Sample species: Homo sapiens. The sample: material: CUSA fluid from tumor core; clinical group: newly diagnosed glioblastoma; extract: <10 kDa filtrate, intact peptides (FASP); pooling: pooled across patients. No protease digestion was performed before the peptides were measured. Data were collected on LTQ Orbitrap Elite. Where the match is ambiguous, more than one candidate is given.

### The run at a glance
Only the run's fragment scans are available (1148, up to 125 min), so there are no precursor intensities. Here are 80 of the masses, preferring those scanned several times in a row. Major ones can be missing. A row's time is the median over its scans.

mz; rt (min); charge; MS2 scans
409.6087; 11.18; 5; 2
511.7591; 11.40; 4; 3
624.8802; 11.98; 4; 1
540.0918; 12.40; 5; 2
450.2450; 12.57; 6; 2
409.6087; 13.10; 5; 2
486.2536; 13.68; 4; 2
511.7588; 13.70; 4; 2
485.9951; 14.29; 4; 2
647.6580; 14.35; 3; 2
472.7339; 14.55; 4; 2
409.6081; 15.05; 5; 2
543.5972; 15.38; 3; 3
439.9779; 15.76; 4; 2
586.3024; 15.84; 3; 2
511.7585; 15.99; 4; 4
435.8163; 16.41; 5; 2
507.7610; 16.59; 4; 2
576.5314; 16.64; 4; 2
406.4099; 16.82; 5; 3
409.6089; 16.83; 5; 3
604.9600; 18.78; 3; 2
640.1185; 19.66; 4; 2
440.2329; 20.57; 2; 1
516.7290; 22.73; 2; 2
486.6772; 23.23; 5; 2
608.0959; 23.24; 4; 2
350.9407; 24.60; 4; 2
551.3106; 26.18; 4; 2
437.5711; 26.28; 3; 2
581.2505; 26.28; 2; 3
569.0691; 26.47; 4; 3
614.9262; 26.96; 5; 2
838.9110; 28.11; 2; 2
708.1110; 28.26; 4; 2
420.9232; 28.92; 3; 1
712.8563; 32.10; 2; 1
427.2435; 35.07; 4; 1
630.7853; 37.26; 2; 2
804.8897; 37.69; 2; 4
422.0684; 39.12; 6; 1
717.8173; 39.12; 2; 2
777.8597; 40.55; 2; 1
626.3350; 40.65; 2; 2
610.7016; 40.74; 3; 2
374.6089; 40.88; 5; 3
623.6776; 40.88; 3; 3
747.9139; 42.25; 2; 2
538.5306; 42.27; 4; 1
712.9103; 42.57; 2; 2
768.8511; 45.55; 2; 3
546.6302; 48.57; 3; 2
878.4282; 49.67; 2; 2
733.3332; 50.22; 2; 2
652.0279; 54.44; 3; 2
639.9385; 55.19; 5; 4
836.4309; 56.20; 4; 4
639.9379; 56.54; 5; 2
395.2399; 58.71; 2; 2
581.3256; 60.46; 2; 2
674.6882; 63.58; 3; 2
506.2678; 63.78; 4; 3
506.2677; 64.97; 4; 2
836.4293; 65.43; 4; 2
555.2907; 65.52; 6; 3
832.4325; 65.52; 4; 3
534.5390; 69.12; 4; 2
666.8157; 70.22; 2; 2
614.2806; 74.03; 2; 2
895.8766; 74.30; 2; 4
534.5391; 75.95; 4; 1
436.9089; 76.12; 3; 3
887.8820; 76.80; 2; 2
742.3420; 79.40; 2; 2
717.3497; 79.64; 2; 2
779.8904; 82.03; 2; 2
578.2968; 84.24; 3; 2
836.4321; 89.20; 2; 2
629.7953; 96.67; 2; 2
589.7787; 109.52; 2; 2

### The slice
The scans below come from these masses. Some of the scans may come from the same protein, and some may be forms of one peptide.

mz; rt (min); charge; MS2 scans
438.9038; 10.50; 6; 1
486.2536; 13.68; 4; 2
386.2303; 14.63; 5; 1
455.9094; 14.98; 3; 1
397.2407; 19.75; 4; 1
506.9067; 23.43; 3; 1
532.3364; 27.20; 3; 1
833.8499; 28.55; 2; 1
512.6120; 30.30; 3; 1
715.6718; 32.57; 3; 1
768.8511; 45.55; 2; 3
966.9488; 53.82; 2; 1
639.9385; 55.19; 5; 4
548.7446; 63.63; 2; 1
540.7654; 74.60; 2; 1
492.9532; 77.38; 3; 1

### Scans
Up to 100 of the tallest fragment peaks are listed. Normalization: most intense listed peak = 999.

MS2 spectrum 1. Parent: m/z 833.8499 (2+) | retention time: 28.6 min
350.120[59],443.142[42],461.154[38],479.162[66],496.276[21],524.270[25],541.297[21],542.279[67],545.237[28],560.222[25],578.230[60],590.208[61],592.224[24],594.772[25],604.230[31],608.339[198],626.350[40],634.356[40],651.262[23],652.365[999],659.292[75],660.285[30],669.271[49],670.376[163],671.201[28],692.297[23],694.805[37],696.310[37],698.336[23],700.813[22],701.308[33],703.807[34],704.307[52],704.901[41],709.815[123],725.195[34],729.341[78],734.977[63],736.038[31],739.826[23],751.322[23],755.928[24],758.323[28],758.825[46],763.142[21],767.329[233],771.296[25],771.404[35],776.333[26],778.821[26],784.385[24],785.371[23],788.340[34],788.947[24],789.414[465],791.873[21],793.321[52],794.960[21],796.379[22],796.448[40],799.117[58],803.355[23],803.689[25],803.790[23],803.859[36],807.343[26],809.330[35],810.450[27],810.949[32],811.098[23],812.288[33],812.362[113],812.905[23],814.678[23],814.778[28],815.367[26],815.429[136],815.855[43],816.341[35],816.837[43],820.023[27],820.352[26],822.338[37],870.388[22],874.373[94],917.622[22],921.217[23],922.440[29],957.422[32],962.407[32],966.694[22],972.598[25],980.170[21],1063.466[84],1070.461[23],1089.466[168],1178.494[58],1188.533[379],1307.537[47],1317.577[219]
Interpretation: MEVEDNRSQVETDD (0.99)
From: Aquaporin-4 (AQP4, P55087)
Interpreted peaks:
* 350.120 = y3
* 461.154 = y4-H2O
* 479.162 = y4
* 545.237 = b9^2
* 560.222 = y5-H2O
* 578.230 = y5
* 594.772 = b10^2
* 604.230 = b5
* 659.292 = b11^2
* 694.805 = y12-H2O^2
* 700.813 = b12-H2O^2
* 701.308 = b12-NH3^2
* 703.807 = y12^2
* 704.307 = y12^2 iso1
* 709.815 = b12^2
* 758.323 = b13-H2O^2
* 758.825 = b13-H2O^2 iso1
* 767.329 = b13^2
* 793.321 = y7
* 874.373 = b7
* 1063.466 = y9
* 1089.466 = b9
* 1178.494 = y10
* 1188.533 = b10
* 1307.537 = y11
* 1317.577 = b11

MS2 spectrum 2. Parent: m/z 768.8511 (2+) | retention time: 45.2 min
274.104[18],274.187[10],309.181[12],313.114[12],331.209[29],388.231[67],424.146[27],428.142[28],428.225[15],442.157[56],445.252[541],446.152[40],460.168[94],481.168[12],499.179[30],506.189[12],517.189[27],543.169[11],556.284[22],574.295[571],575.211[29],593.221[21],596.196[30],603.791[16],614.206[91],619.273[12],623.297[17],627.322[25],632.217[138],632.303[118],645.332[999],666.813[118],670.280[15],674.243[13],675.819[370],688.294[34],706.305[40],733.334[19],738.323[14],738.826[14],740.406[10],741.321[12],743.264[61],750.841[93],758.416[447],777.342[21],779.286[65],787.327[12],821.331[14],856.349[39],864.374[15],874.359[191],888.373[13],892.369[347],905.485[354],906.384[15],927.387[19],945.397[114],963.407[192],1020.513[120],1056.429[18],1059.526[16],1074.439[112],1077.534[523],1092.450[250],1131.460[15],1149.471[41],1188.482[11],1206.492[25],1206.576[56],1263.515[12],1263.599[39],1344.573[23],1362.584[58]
Interpretation: ADSGEGDFLAEGGGVR (0.99)
From: Fibrinogen alpha chain (FGA, P02671)
Interpreted peaks:
* 274.104 = b3
* 274.187 = y2
* 313.114 = b4-H2O
* 331.209 = y3
* 388.231 = y4
* 428.225 = y5-NH3
* 442.157 = b5-H2O
* 445.252 = y5
* 460.168 = b5
* 499.179 = b6-H2O
* 517.189 = b6
* 556.284 = y6-H2O
* 574.295 = y6
* 603.791 = y12^2
* 614.206 = b7-H2O
* 623.297 = y13-H2O^2
* 627.322 = y7-H2O
* 632.217 = b7
* 632.303 = y13^2
* 645.332 = y7
* 666.813 = y14-H2O^2
* 675.819 = y14^2
* 733.334 = y15^2
* 740.406 = y8-H2O
* 758.416 = y8
* 779.286 = b8
* 864.374 = a9
* 874.359 = b9-H2O
* 892.369 = b9
* 905.485 = y9
* 945.397 = b10-H2O
* 963.407 = b10
* 1020.513 = y10
* 1059.526 = y11-H2O
* 1074.439 = b11-H2O
* 1077.534 = y11
* 1092.450 = b11
* 1131.460 = b12-H2O
* 1149.471 = b12
* 1188.482 = b13-H2O
* 1206.492 = b13
* 1206.576 = y12
* 1263.515 = b14
* 1263.599 = y13
* 1344.573 = b15-H2O
* 1362.584 = b15

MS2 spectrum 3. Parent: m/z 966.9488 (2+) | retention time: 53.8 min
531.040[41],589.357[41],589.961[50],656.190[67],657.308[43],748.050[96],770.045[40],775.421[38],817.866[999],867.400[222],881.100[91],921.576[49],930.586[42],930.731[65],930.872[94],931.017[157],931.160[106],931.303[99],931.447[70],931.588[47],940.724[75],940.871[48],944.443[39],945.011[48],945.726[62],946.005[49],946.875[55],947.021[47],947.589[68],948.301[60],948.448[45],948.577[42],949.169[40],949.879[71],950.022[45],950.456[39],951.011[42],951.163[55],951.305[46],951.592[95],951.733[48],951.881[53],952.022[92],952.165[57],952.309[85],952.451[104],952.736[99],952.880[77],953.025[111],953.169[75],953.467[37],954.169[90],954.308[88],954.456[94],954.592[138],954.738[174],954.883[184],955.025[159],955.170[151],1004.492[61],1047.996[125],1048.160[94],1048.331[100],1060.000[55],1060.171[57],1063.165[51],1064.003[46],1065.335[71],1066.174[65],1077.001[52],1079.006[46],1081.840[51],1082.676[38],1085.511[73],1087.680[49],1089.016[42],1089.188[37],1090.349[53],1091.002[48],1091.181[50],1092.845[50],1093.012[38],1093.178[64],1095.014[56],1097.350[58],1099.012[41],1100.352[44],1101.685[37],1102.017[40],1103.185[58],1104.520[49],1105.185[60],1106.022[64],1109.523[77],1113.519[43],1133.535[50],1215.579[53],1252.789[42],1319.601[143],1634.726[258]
Interpretation: AQVPSMGEEGGDADLSIEK (0.90)
From: Spectrin beta chain, erythrocytic (SPTB, P11277)
Interpreted peaks:
* 589.357 = y5
* 775.421 = y7
* 817.866 = y16^2
* 867.400 = y17^2
* 1004.492 = y10
* 1133.535 = y11
* 1319.601 = y13
* 1634.726 = y16

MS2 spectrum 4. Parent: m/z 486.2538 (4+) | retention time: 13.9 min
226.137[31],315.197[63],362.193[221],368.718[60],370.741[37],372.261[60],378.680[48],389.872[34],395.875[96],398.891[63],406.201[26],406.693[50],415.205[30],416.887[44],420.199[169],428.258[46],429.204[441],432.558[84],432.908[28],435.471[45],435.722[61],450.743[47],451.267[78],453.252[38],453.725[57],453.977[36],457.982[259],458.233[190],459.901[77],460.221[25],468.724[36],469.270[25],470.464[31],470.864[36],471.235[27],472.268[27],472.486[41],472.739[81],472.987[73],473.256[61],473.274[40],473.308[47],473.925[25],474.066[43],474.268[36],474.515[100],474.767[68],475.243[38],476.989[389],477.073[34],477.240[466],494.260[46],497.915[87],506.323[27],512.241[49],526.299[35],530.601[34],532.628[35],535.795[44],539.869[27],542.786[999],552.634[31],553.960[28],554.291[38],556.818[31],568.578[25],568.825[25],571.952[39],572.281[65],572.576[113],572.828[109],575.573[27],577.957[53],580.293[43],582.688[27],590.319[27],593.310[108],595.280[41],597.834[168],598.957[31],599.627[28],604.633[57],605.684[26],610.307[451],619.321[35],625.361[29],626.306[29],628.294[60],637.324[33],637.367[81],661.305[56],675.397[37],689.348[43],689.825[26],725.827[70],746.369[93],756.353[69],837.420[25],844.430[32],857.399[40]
Interpretation: no confident match

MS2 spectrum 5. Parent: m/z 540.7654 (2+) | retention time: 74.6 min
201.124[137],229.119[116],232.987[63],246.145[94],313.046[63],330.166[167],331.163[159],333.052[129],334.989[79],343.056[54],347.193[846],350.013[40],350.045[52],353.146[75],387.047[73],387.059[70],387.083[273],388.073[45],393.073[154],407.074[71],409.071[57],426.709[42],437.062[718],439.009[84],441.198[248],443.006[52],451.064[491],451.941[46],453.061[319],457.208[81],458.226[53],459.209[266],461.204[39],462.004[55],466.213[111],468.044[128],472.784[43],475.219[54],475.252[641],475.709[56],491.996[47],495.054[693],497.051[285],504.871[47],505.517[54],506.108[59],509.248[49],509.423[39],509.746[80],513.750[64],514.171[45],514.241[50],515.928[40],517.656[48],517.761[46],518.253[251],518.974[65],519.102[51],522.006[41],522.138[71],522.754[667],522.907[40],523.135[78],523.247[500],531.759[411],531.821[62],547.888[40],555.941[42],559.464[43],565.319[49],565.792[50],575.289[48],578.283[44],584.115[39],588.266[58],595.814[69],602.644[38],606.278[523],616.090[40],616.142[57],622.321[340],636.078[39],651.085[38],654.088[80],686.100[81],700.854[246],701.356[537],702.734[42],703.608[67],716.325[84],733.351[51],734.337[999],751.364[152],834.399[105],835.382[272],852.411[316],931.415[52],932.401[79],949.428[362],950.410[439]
Interpretation: DLTEFQTNL (0.98)
From: Tubulin alpha-1A chain (TUBA1A, Q71U36) (or a close relative)
Interpreted peaks:
* 201.124 = a2
* 229.119 = b2
* 246.145 = y2
* 330.166 = b3
* 347.193 = y3
* 441.198 = b4-H2O
* 458.226 = y4-NH3
* 459.209 = b4
* 475.252 = y4
* 531.759 = precursor-H2O^2
* 578.283 = a5
* 588.266 = b5-H2O
* 606.278 = b5
* 622.321 = y5
* 716.325 = b6-H2O
* 733.351 = y6-H2O
* 734.337 = b6
* 751.364 = y6
* 834.399 = y7-H2O
* 835.382 = b7
* 852.411 = y7
* 931.415 = b8-H2O
* 932.401 = b8-NH3
* 949.428 = b8

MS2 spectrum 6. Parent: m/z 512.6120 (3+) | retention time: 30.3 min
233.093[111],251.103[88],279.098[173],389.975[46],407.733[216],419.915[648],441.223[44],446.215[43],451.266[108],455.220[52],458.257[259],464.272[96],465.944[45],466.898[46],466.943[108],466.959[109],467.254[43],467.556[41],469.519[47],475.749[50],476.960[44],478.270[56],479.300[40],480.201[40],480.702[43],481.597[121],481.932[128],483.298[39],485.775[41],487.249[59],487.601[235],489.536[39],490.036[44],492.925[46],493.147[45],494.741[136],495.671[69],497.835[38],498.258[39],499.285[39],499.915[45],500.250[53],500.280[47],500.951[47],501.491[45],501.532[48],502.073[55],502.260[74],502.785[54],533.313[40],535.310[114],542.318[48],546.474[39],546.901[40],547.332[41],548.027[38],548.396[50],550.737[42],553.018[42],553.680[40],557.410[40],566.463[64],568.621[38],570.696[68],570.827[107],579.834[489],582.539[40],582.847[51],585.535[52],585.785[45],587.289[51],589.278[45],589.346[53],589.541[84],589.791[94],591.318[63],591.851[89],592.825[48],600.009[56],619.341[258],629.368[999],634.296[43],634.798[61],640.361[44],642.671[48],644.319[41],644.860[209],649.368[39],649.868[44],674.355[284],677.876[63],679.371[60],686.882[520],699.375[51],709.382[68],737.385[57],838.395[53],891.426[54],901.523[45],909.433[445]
Interpretation: YDVEKNNSRIKLG (0.90)
From: Histone H1.4 (H1-4, P10412) (or a close relative)
Interpreted peaks:
* 251.103 = a2
* 279.098 = b2
* 419.915 = y11^3
* 451.266 = y8^2
* 458.257 = y12^3
* 570.827 = y10-H2O^2
* 579.834 = y10^2
* 629.368 = y11^2
* 674.355 = b11^2
* 677.876 = y12-H2O^2
* 686.882 = y12^2
* 901.523 = y8

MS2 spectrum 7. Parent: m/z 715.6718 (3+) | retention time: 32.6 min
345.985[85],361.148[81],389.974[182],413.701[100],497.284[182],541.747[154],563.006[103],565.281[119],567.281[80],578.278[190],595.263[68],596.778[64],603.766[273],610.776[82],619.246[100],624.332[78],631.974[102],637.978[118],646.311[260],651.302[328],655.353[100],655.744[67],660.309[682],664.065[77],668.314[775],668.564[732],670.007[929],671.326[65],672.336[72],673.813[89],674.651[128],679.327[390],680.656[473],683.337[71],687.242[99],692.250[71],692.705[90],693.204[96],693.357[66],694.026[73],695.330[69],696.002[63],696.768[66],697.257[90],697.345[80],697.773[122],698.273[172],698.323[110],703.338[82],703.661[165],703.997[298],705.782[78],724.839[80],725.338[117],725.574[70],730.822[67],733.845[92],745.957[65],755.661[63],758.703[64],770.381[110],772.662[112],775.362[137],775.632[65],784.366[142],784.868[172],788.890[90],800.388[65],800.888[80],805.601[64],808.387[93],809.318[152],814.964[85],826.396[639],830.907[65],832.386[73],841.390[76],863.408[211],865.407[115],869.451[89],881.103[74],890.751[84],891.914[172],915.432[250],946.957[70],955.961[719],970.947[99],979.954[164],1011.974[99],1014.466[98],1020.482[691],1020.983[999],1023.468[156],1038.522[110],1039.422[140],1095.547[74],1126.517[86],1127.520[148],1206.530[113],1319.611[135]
Interpretation: VSETESRGSESGIFTNTKES (0.99)
From: Fibrinogen alpha chain (FGA, P02671)
Interpreted peaks:
* 413.701 = y7^2
* 578.278 = y5
* 603.766 = b12^2
* 651.302 = b13-H2O^2
* 660.309 = b13^2
* 679.327 = y6
* 724.839 = b14-H2O^2
* 725.338 = b14-H2O^2 iso1
* 733.845 = b14^2
* 775.362 = b15-H2O^2
* 784.366 = b15^2
* 784.868 = b15^2 iso1
* 800.388 = y15^2
* 800.888 = y15^2 iso1
* 808.387 = y7-H2O
* 826.396 = y7
* 832.386 = b16-H2O^2
* 841.390 = b16^2
* 891.914 = b17^2
* 915.432 = y17^2
* 946.957 = b18-H2O^2
* 955.961 = b18^2
* 970.947 = y18-H2O^2
* 979.954 = y18^2
* 1011.974 = b19-NH3^2
* 1014.466 = y19-H2O^2
* 1020.482 = b19^2
* 1020.983 = b19^2 iso1
* 1023.468 = y19^2
* 1206.530 = b12
* 1319.611 = b13

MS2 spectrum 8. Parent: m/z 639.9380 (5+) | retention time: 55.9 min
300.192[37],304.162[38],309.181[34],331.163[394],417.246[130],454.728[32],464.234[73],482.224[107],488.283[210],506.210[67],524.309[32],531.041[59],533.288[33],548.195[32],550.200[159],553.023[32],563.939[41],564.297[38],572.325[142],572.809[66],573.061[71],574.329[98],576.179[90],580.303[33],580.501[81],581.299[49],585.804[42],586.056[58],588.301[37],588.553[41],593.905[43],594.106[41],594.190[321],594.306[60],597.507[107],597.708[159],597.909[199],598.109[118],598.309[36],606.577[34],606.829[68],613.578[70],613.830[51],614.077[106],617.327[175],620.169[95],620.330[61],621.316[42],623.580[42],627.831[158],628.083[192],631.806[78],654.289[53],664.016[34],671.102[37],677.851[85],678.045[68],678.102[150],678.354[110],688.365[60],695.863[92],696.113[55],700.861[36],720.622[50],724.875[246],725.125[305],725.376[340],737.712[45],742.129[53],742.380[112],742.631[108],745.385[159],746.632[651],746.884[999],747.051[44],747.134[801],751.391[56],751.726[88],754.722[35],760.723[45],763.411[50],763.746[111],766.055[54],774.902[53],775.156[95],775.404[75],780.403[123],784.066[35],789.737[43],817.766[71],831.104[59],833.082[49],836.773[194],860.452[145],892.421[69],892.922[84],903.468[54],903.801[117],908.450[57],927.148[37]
Interpretation: unassigned

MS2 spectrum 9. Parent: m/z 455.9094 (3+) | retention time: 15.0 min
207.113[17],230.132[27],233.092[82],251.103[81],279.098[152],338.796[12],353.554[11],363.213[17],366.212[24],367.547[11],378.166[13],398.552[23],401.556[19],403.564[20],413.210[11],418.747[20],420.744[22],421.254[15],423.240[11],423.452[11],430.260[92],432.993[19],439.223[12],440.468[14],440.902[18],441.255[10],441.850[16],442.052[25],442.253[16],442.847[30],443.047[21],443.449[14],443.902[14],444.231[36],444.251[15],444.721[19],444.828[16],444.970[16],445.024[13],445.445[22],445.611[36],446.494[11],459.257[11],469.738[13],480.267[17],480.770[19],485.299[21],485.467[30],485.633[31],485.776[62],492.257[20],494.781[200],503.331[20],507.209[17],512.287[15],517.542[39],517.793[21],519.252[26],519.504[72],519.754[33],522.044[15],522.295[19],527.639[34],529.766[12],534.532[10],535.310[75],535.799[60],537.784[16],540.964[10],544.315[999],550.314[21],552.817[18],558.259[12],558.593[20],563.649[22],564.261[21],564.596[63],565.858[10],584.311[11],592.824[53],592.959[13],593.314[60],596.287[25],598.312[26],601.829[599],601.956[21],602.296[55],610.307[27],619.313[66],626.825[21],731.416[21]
Relative to scan 6, the neutral mass is about 170.11 Da lighter. Recurring here: that scan's b2. Moved by the same mass, divided by the ion's charge: scan 6's y8 to 731.416 (y6 here), y8^2 to 366.212 (y6^2 here), y10^2 to 494.781 (y8^2 here), y11^2 to 544.315 (y9^2 here), y11^3 to 363.213 (y9^3 here).
Interpretation: YDVEKNNSRIK (0.99)
From: Histone H1.4 (H1-4, P10412) (or a close relative)
Interpreted peaks:
* 251.103 = a2
* 279.098 = b2
* 363.213 = y9^3
* 366.212 = y6^2
* 378.166 = b3
* 401.556 = y10^3
* 421.254 = y7-H2O^2
* 430.260 = y7^2
* 485.776 = y8-H2O^2
* 494.781 = y8^2
* 503.331 = y4
* 507.209 = b4
* 535.310 = y9-H2O^2
* 535.799 = y9-NH3^2
* 544.315 = y9^2
* 592.824 = y10-H2O^2
* 593.314 = y10-NH3^2
* 601.829 = y10^2
* 610.307 = b10^2
* 731.416 = y6

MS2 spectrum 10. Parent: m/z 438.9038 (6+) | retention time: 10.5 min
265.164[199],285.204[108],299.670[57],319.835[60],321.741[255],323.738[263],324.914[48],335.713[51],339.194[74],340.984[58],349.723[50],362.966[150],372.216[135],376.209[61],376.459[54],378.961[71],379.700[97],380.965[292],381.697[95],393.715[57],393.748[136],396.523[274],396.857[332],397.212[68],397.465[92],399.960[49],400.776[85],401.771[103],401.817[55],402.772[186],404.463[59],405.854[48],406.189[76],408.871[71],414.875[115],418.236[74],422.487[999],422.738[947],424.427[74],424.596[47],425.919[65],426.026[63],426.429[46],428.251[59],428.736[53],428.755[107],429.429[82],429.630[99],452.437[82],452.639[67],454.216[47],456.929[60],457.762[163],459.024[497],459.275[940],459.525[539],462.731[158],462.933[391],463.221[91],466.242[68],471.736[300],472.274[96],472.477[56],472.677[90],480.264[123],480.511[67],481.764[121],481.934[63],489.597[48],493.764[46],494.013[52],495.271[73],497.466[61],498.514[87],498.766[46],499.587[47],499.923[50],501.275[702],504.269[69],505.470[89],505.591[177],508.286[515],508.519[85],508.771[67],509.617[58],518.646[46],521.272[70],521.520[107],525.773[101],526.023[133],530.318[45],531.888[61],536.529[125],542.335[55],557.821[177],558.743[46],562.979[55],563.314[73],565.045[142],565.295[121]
Interpretation: RKSPENTEGKDGSKVTKQEPTRR (0.90)
From: High mobility group nucleosome-binding domain-containing protein 3 (HMGN3, Q15651)
Interpreted peaks:
* 265.164 = y4^2
* 285.204 = b2
* 299.670 = b5^2
* 339.194 = y8^3
* 372.216 = y9^3
* 393.715 = y6^2
* 414.875 = b11^3
* 457.762 = y7^2
* 462.731 = b8-H2O^2
* 462.933 = y12^3
* 463.221 = b8-NH3^2
* 471.736 = b8^2
* 501.275 = y13^3
* 505.591 = b14^3
* 508.286 = y8^2
* 557.821 = y9^2
* 562.979 = y15^3
* 563.314 = y15^3 iso1

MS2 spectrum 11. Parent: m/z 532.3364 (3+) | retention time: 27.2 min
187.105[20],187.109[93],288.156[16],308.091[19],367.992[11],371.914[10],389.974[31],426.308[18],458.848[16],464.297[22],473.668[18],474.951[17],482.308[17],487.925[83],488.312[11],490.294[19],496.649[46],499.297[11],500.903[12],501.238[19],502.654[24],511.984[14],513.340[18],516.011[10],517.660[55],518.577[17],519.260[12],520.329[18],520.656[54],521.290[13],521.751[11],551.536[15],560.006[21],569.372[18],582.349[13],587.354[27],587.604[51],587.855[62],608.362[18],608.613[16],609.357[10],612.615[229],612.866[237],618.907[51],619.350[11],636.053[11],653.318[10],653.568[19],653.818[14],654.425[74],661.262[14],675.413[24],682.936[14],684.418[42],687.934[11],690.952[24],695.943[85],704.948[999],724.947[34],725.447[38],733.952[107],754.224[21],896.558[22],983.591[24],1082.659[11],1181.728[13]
Interpretation: KVVVSPTKKVAVATPA (0.99)
From: Nucleolin (NCL, P19338)
Interpreted peaks:
* 187.109 = y2
* 288.156 = y3
* 426.308 = b4
* 513.340 = b5
* 569.372 = b11^2
* 618.907 = b12^2
* 654.425 = b13^2
* 675.413 = y14-H2O^2
* 684.418 = y14^2
* 695.943 = b14-H2O^2
* 704.948 = b14^2
* 724.947 = y15-H2O^2
* 725.447 = y15-H2O^2 iso1
* 733.952 = y15^2
* 1082.659 = y11

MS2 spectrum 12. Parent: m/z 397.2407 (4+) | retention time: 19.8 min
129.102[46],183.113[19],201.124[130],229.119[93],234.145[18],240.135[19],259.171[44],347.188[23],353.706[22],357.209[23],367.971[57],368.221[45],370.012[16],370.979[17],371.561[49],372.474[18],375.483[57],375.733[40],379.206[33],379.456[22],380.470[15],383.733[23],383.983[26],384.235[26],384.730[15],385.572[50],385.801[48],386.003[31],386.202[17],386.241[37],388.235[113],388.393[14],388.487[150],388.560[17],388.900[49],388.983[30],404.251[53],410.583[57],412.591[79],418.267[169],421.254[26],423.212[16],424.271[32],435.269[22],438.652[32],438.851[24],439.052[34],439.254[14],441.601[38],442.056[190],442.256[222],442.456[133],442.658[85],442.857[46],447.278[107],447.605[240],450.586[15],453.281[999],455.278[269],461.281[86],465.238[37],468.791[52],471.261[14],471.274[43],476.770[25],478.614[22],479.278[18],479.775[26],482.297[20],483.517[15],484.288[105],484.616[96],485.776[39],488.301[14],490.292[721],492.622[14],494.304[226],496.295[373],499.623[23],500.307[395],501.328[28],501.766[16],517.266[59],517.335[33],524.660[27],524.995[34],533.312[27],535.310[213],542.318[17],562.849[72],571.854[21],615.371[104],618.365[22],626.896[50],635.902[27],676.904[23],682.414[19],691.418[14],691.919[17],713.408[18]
Interpretation: VEKNNSRIKLGLKS (0.50) or VEKNNSRIKLGIKS (0.50)
Leucine and isoleucine cannot be told apart here.
From: Histone H1.4 (H1-4, P10412) (or a close relative)
Interpreted peaks (first sequence):
* 201.124 = a2
* 229.119 = b2
* 234.145 = y2
* 259.171 = y5^2
* 357.209 = b3
* 372.474 = y13^4
* 386.241 = y4-H2O
* 404.251 = y4
* 410.583 = y11^3
* 453.281 = y12^3
* 471.261 = b4
* 494.304 = b13^3
* 496.295 = y13^3
* 500.307 = y5-NH3
* 501.328 = y9^2
* 517.335 = y5
* 535.310 = b9^2
* 615.371 = y11^2
* 676.904 = b12^2

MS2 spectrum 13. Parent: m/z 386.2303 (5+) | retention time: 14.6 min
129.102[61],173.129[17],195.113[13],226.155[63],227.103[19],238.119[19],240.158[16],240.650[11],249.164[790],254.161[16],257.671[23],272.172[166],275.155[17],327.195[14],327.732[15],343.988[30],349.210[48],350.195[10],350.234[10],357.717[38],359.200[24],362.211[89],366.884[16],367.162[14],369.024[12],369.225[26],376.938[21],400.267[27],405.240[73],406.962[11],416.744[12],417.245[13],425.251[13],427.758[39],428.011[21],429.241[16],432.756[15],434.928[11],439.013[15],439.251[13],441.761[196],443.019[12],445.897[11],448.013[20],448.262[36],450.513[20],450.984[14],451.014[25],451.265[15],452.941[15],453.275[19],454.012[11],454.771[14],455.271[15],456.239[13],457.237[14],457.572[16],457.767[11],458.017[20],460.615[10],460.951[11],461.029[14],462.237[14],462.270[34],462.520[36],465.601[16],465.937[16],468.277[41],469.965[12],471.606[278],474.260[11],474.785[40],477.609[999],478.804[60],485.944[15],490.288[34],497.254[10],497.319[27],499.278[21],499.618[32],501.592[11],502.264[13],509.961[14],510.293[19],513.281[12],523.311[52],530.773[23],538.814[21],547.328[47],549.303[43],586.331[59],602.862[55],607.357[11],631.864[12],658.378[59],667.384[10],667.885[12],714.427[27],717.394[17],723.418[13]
Interpretation: SARLSAKPAPPKPEPKPR (0.95)
From: High mobility group nucleosome-binding domain-containing protein 3 (HMGN3, Q15651)
Interpreted peaks:
* 195.113 = int. PP
* 226.155 = int. KP
* 227.103 = int. PE
* 240.650 = y4-NH3^2
* 249.164 = y4^2
* 254.161 = y2-H2O
* 272.172 = y2
* 327.195 = b10^3
* 349.210 = y9^3
* 357.717 = b7^2
* 362.211 = y6^2
* 400.267 = y3
* 405.240 = y11^3
* 432.756 = b9-H2O^2
* 441.761 = b9^2
* 474.785 = y8^2
* 477.609 = b14^3
* 490.288 = b10^2
* 497.319 = y4
* 509.961 = b15^3
* 510.293 = b15^3 iso1
* 523.311 = y9^2
* 538.814 = b11^2
* 549.303 = int. PPKPE
* 586.331 = b6
* 602.862 = b12^2
* 607.357 = y11^2
* 714.427 = b7
* 723.418 = y6

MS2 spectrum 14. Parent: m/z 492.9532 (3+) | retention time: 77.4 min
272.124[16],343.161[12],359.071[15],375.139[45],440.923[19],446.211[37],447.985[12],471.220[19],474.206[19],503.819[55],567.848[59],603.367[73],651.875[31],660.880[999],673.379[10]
Interpretation: GVDAQGTLSKIFKL (0.90)
From: Myelin basic protein (MBP, P02686)
Interpreted peaks:
* 272.124 = b3
* 343.161 = b4
* 440.923 = y12^3
* 471.220 = b5
* 503.819 = y9^2
* 567.848 = y10^2
* 603.367 = y11^2
* 651.875 = y12-H2O^2
* 660.880 = y12^2
* 673.379 = b13^2

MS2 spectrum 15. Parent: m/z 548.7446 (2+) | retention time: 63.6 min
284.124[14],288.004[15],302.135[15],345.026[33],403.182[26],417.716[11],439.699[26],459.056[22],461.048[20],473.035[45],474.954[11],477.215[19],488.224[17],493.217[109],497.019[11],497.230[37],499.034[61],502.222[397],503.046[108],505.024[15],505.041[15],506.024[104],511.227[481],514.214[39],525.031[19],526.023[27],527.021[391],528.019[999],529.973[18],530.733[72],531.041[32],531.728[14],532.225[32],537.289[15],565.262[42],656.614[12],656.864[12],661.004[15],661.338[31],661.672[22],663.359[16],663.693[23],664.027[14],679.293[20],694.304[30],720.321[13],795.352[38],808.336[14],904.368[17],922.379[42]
Interpretation: (+42.01)-TSATEFENVG (0.90)
From: Spectrin beta chain, erythrocytic (SPTB, P11277)
Interpreted peaks:
* 284.124 = b3-H2O
* 302.135 = b3
* 403.182 = b4
* 514.214 = b5-H2O
* 532.225 = b5
* 565.262 = y5
* 679.293 = b6
* 694.304 = y6
* 795.352 = y7
* 808.336 = b7
* 904.368 = b8-H2O
* 922.379 = b8

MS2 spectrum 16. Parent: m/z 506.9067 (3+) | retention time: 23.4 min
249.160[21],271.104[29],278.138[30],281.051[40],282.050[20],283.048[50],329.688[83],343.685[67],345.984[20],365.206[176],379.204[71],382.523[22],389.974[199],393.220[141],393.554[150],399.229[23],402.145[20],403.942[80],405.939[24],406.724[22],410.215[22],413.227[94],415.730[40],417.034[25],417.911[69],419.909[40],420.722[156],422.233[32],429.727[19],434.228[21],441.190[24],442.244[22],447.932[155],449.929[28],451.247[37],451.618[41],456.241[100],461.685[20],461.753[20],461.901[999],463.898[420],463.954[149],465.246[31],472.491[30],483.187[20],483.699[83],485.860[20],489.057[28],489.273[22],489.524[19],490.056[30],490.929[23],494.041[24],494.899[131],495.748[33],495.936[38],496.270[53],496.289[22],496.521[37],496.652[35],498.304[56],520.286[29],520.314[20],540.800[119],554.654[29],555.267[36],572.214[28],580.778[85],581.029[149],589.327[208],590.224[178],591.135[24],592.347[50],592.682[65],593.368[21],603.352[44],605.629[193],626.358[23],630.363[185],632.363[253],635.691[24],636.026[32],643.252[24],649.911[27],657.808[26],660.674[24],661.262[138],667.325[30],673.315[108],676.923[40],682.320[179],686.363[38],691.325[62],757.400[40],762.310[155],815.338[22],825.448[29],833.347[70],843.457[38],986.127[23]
Interpretation: HGSKYLATASTMDH (0.99)
From: Myelin basic protein (MBP, P02686)
Interpreted peaks:
* 271.104 = y2
* 278.138 = b5-H2O^2
* 343.685 = b6^2
* 379.204 = b7^2
* 402.145 = y3
* 410.215 = b4
* 420.722 = b8-H2O^2
* 429.727 = b8^2
* 456.241 = b9-H2O^2
* 465.246 = b9^2
* 555.267 = b5-H2O
* 572.214 = y5-H2O
* 590.224 = y5
* 643.252 = y6-H2O
* 661.262 = y6
* 673.315 = b13-H2O^2
* 682.320 = b13^2
* 686.363 = b6
* 691.325 = y13^2
* 757.400 = b7
* 762.310 = y7
* 815.338 = y8-H2O
* 833.347 = y8

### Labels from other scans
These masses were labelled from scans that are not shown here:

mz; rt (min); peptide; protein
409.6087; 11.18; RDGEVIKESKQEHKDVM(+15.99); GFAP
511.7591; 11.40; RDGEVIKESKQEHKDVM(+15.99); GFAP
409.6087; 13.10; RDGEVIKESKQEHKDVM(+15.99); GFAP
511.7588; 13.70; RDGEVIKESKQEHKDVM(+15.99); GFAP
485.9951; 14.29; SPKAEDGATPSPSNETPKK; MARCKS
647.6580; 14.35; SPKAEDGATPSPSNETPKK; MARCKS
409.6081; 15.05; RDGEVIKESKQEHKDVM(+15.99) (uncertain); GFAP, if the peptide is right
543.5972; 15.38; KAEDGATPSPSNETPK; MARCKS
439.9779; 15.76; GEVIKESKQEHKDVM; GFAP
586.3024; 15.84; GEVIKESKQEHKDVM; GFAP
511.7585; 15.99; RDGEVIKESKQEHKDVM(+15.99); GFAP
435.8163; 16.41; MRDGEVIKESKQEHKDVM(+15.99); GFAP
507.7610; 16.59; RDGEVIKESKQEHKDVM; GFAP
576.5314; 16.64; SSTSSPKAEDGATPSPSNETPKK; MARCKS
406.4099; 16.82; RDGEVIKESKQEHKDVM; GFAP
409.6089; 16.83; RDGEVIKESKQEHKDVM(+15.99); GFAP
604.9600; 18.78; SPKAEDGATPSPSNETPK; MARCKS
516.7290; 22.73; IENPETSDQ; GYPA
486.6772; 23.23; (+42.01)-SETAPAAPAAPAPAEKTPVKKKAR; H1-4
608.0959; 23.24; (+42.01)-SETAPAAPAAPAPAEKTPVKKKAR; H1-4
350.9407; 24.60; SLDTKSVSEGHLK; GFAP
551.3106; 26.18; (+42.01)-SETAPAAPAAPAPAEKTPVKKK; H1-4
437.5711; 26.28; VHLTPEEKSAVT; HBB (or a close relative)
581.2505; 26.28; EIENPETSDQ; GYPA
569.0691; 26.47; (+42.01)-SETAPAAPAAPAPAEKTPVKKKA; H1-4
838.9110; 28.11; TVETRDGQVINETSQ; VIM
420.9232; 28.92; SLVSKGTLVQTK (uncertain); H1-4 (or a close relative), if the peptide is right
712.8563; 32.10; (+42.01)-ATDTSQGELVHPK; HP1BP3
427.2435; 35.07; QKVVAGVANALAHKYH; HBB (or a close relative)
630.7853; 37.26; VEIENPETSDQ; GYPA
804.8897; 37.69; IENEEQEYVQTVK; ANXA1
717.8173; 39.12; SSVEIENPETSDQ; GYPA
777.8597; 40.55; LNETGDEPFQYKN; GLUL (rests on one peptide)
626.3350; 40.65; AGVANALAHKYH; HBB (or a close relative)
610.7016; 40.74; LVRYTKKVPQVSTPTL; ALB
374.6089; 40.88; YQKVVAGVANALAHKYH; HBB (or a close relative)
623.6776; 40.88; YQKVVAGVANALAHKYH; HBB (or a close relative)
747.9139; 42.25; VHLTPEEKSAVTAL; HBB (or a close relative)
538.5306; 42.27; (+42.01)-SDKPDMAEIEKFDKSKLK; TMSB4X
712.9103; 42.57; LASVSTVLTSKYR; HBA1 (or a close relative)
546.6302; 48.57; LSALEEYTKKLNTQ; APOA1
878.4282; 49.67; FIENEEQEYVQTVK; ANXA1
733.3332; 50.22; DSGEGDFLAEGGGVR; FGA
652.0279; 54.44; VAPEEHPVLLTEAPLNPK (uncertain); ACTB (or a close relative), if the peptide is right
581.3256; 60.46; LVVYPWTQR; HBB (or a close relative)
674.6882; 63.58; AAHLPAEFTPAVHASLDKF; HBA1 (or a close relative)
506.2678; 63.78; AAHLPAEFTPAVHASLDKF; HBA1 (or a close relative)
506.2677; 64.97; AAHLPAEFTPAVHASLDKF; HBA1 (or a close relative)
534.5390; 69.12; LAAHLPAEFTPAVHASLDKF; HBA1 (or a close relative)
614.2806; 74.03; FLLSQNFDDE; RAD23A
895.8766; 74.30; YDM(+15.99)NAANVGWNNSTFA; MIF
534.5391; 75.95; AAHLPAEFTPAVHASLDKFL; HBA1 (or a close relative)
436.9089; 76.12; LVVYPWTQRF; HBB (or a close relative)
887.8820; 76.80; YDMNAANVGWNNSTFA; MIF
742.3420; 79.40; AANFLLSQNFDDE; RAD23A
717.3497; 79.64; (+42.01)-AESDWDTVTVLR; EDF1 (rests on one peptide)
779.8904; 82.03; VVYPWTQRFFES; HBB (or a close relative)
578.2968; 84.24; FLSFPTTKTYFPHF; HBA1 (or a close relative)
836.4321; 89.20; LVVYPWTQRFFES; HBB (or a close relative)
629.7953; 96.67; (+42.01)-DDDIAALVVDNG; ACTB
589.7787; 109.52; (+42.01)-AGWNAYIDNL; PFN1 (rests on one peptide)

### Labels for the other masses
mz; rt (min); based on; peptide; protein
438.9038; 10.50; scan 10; RKSPENTEGKDGSKVTKQEPTRR; HMGN3
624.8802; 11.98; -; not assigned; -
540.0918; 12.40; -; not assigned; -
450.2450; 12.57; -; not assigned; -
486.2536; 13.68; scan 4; not assigned; -
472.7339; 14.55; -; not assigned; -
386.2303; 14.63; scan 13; SARLSAKPAPPKPEPKPR; HMGN3
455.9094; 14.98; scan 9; YDVEKNNSRIK; H1-4 (or a close relative)
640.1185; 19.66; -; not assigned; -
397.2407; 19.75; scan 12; VEKNNSRIKLGLKS (I or L uncertain); H1-4 (or a close relative)
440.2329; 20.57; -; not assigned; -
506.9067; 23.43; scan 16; HGSKYLATASTMDH; MBP
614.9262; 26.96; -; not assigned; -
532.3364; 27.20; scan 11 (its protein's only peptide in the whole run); KVVVSPTKKVAVATPA; NCL (rests on one peptide)
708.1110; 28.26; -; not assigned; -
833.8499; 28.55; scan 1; MEVEDNRSQVETDD; AQP4
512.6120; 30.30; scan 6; YDVEKNNSRIKLG; H1-4 (or a close relative)
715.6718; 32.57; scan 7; VSETESRGSESGIFTNTKES; FGA
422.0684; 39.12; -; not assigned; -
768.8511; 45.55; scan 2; ADSGEGDFLAEGGGVR; FGA
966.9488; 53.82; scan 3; AQVPSMGEEGGDADLSIEK; SPTB
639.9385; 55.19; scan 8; not assigned; -
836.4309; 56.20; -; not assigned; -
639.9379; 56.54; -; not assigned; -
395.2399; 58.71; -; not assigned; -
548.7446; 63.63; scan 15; (+42.01)-TSATEFENVG; SPTB
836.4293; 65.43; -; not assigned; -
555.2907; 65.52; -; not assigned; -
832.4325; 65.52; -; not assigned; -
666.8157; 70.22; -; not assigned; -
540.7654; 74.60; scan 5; DLTEFQTNL; TUBA1A (or a close relative)
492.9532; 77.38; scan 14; GVDAQGTLSKIFKL; MBP

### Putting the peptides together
- Scans 2 and 7: 2 peptides of Fibrinogen alpha chain (FGA, P02671). These scans cover residues 20-35 and 541-560 of its 866 residues.
- Scans 3 and 15: 2 peptides of Spectrin beta chain, erythrocytic (SPTB, P11277). These scans cover residues 2-11 and 1440-1458 of its 2137 residues.
- Scans 6, 9 and 12: 3 peptides of Histone H1.4 (H1-4, P10412). These scans cover residues 71-86 of its 219 residues. Each could also come from a close relative.
- Scans 10 and 13: 2 peptides of High mobility group nucleosome-binding domain-containing protein 3 (HMGN3, Q15651). These scans cover residues 4-44 of its 99 residues.
- Scans 14 and 16: 2 peptides of Myelin basic protein (MBP, P02686). These scans cover residues 144-157 and 277-290 of its 304 residues.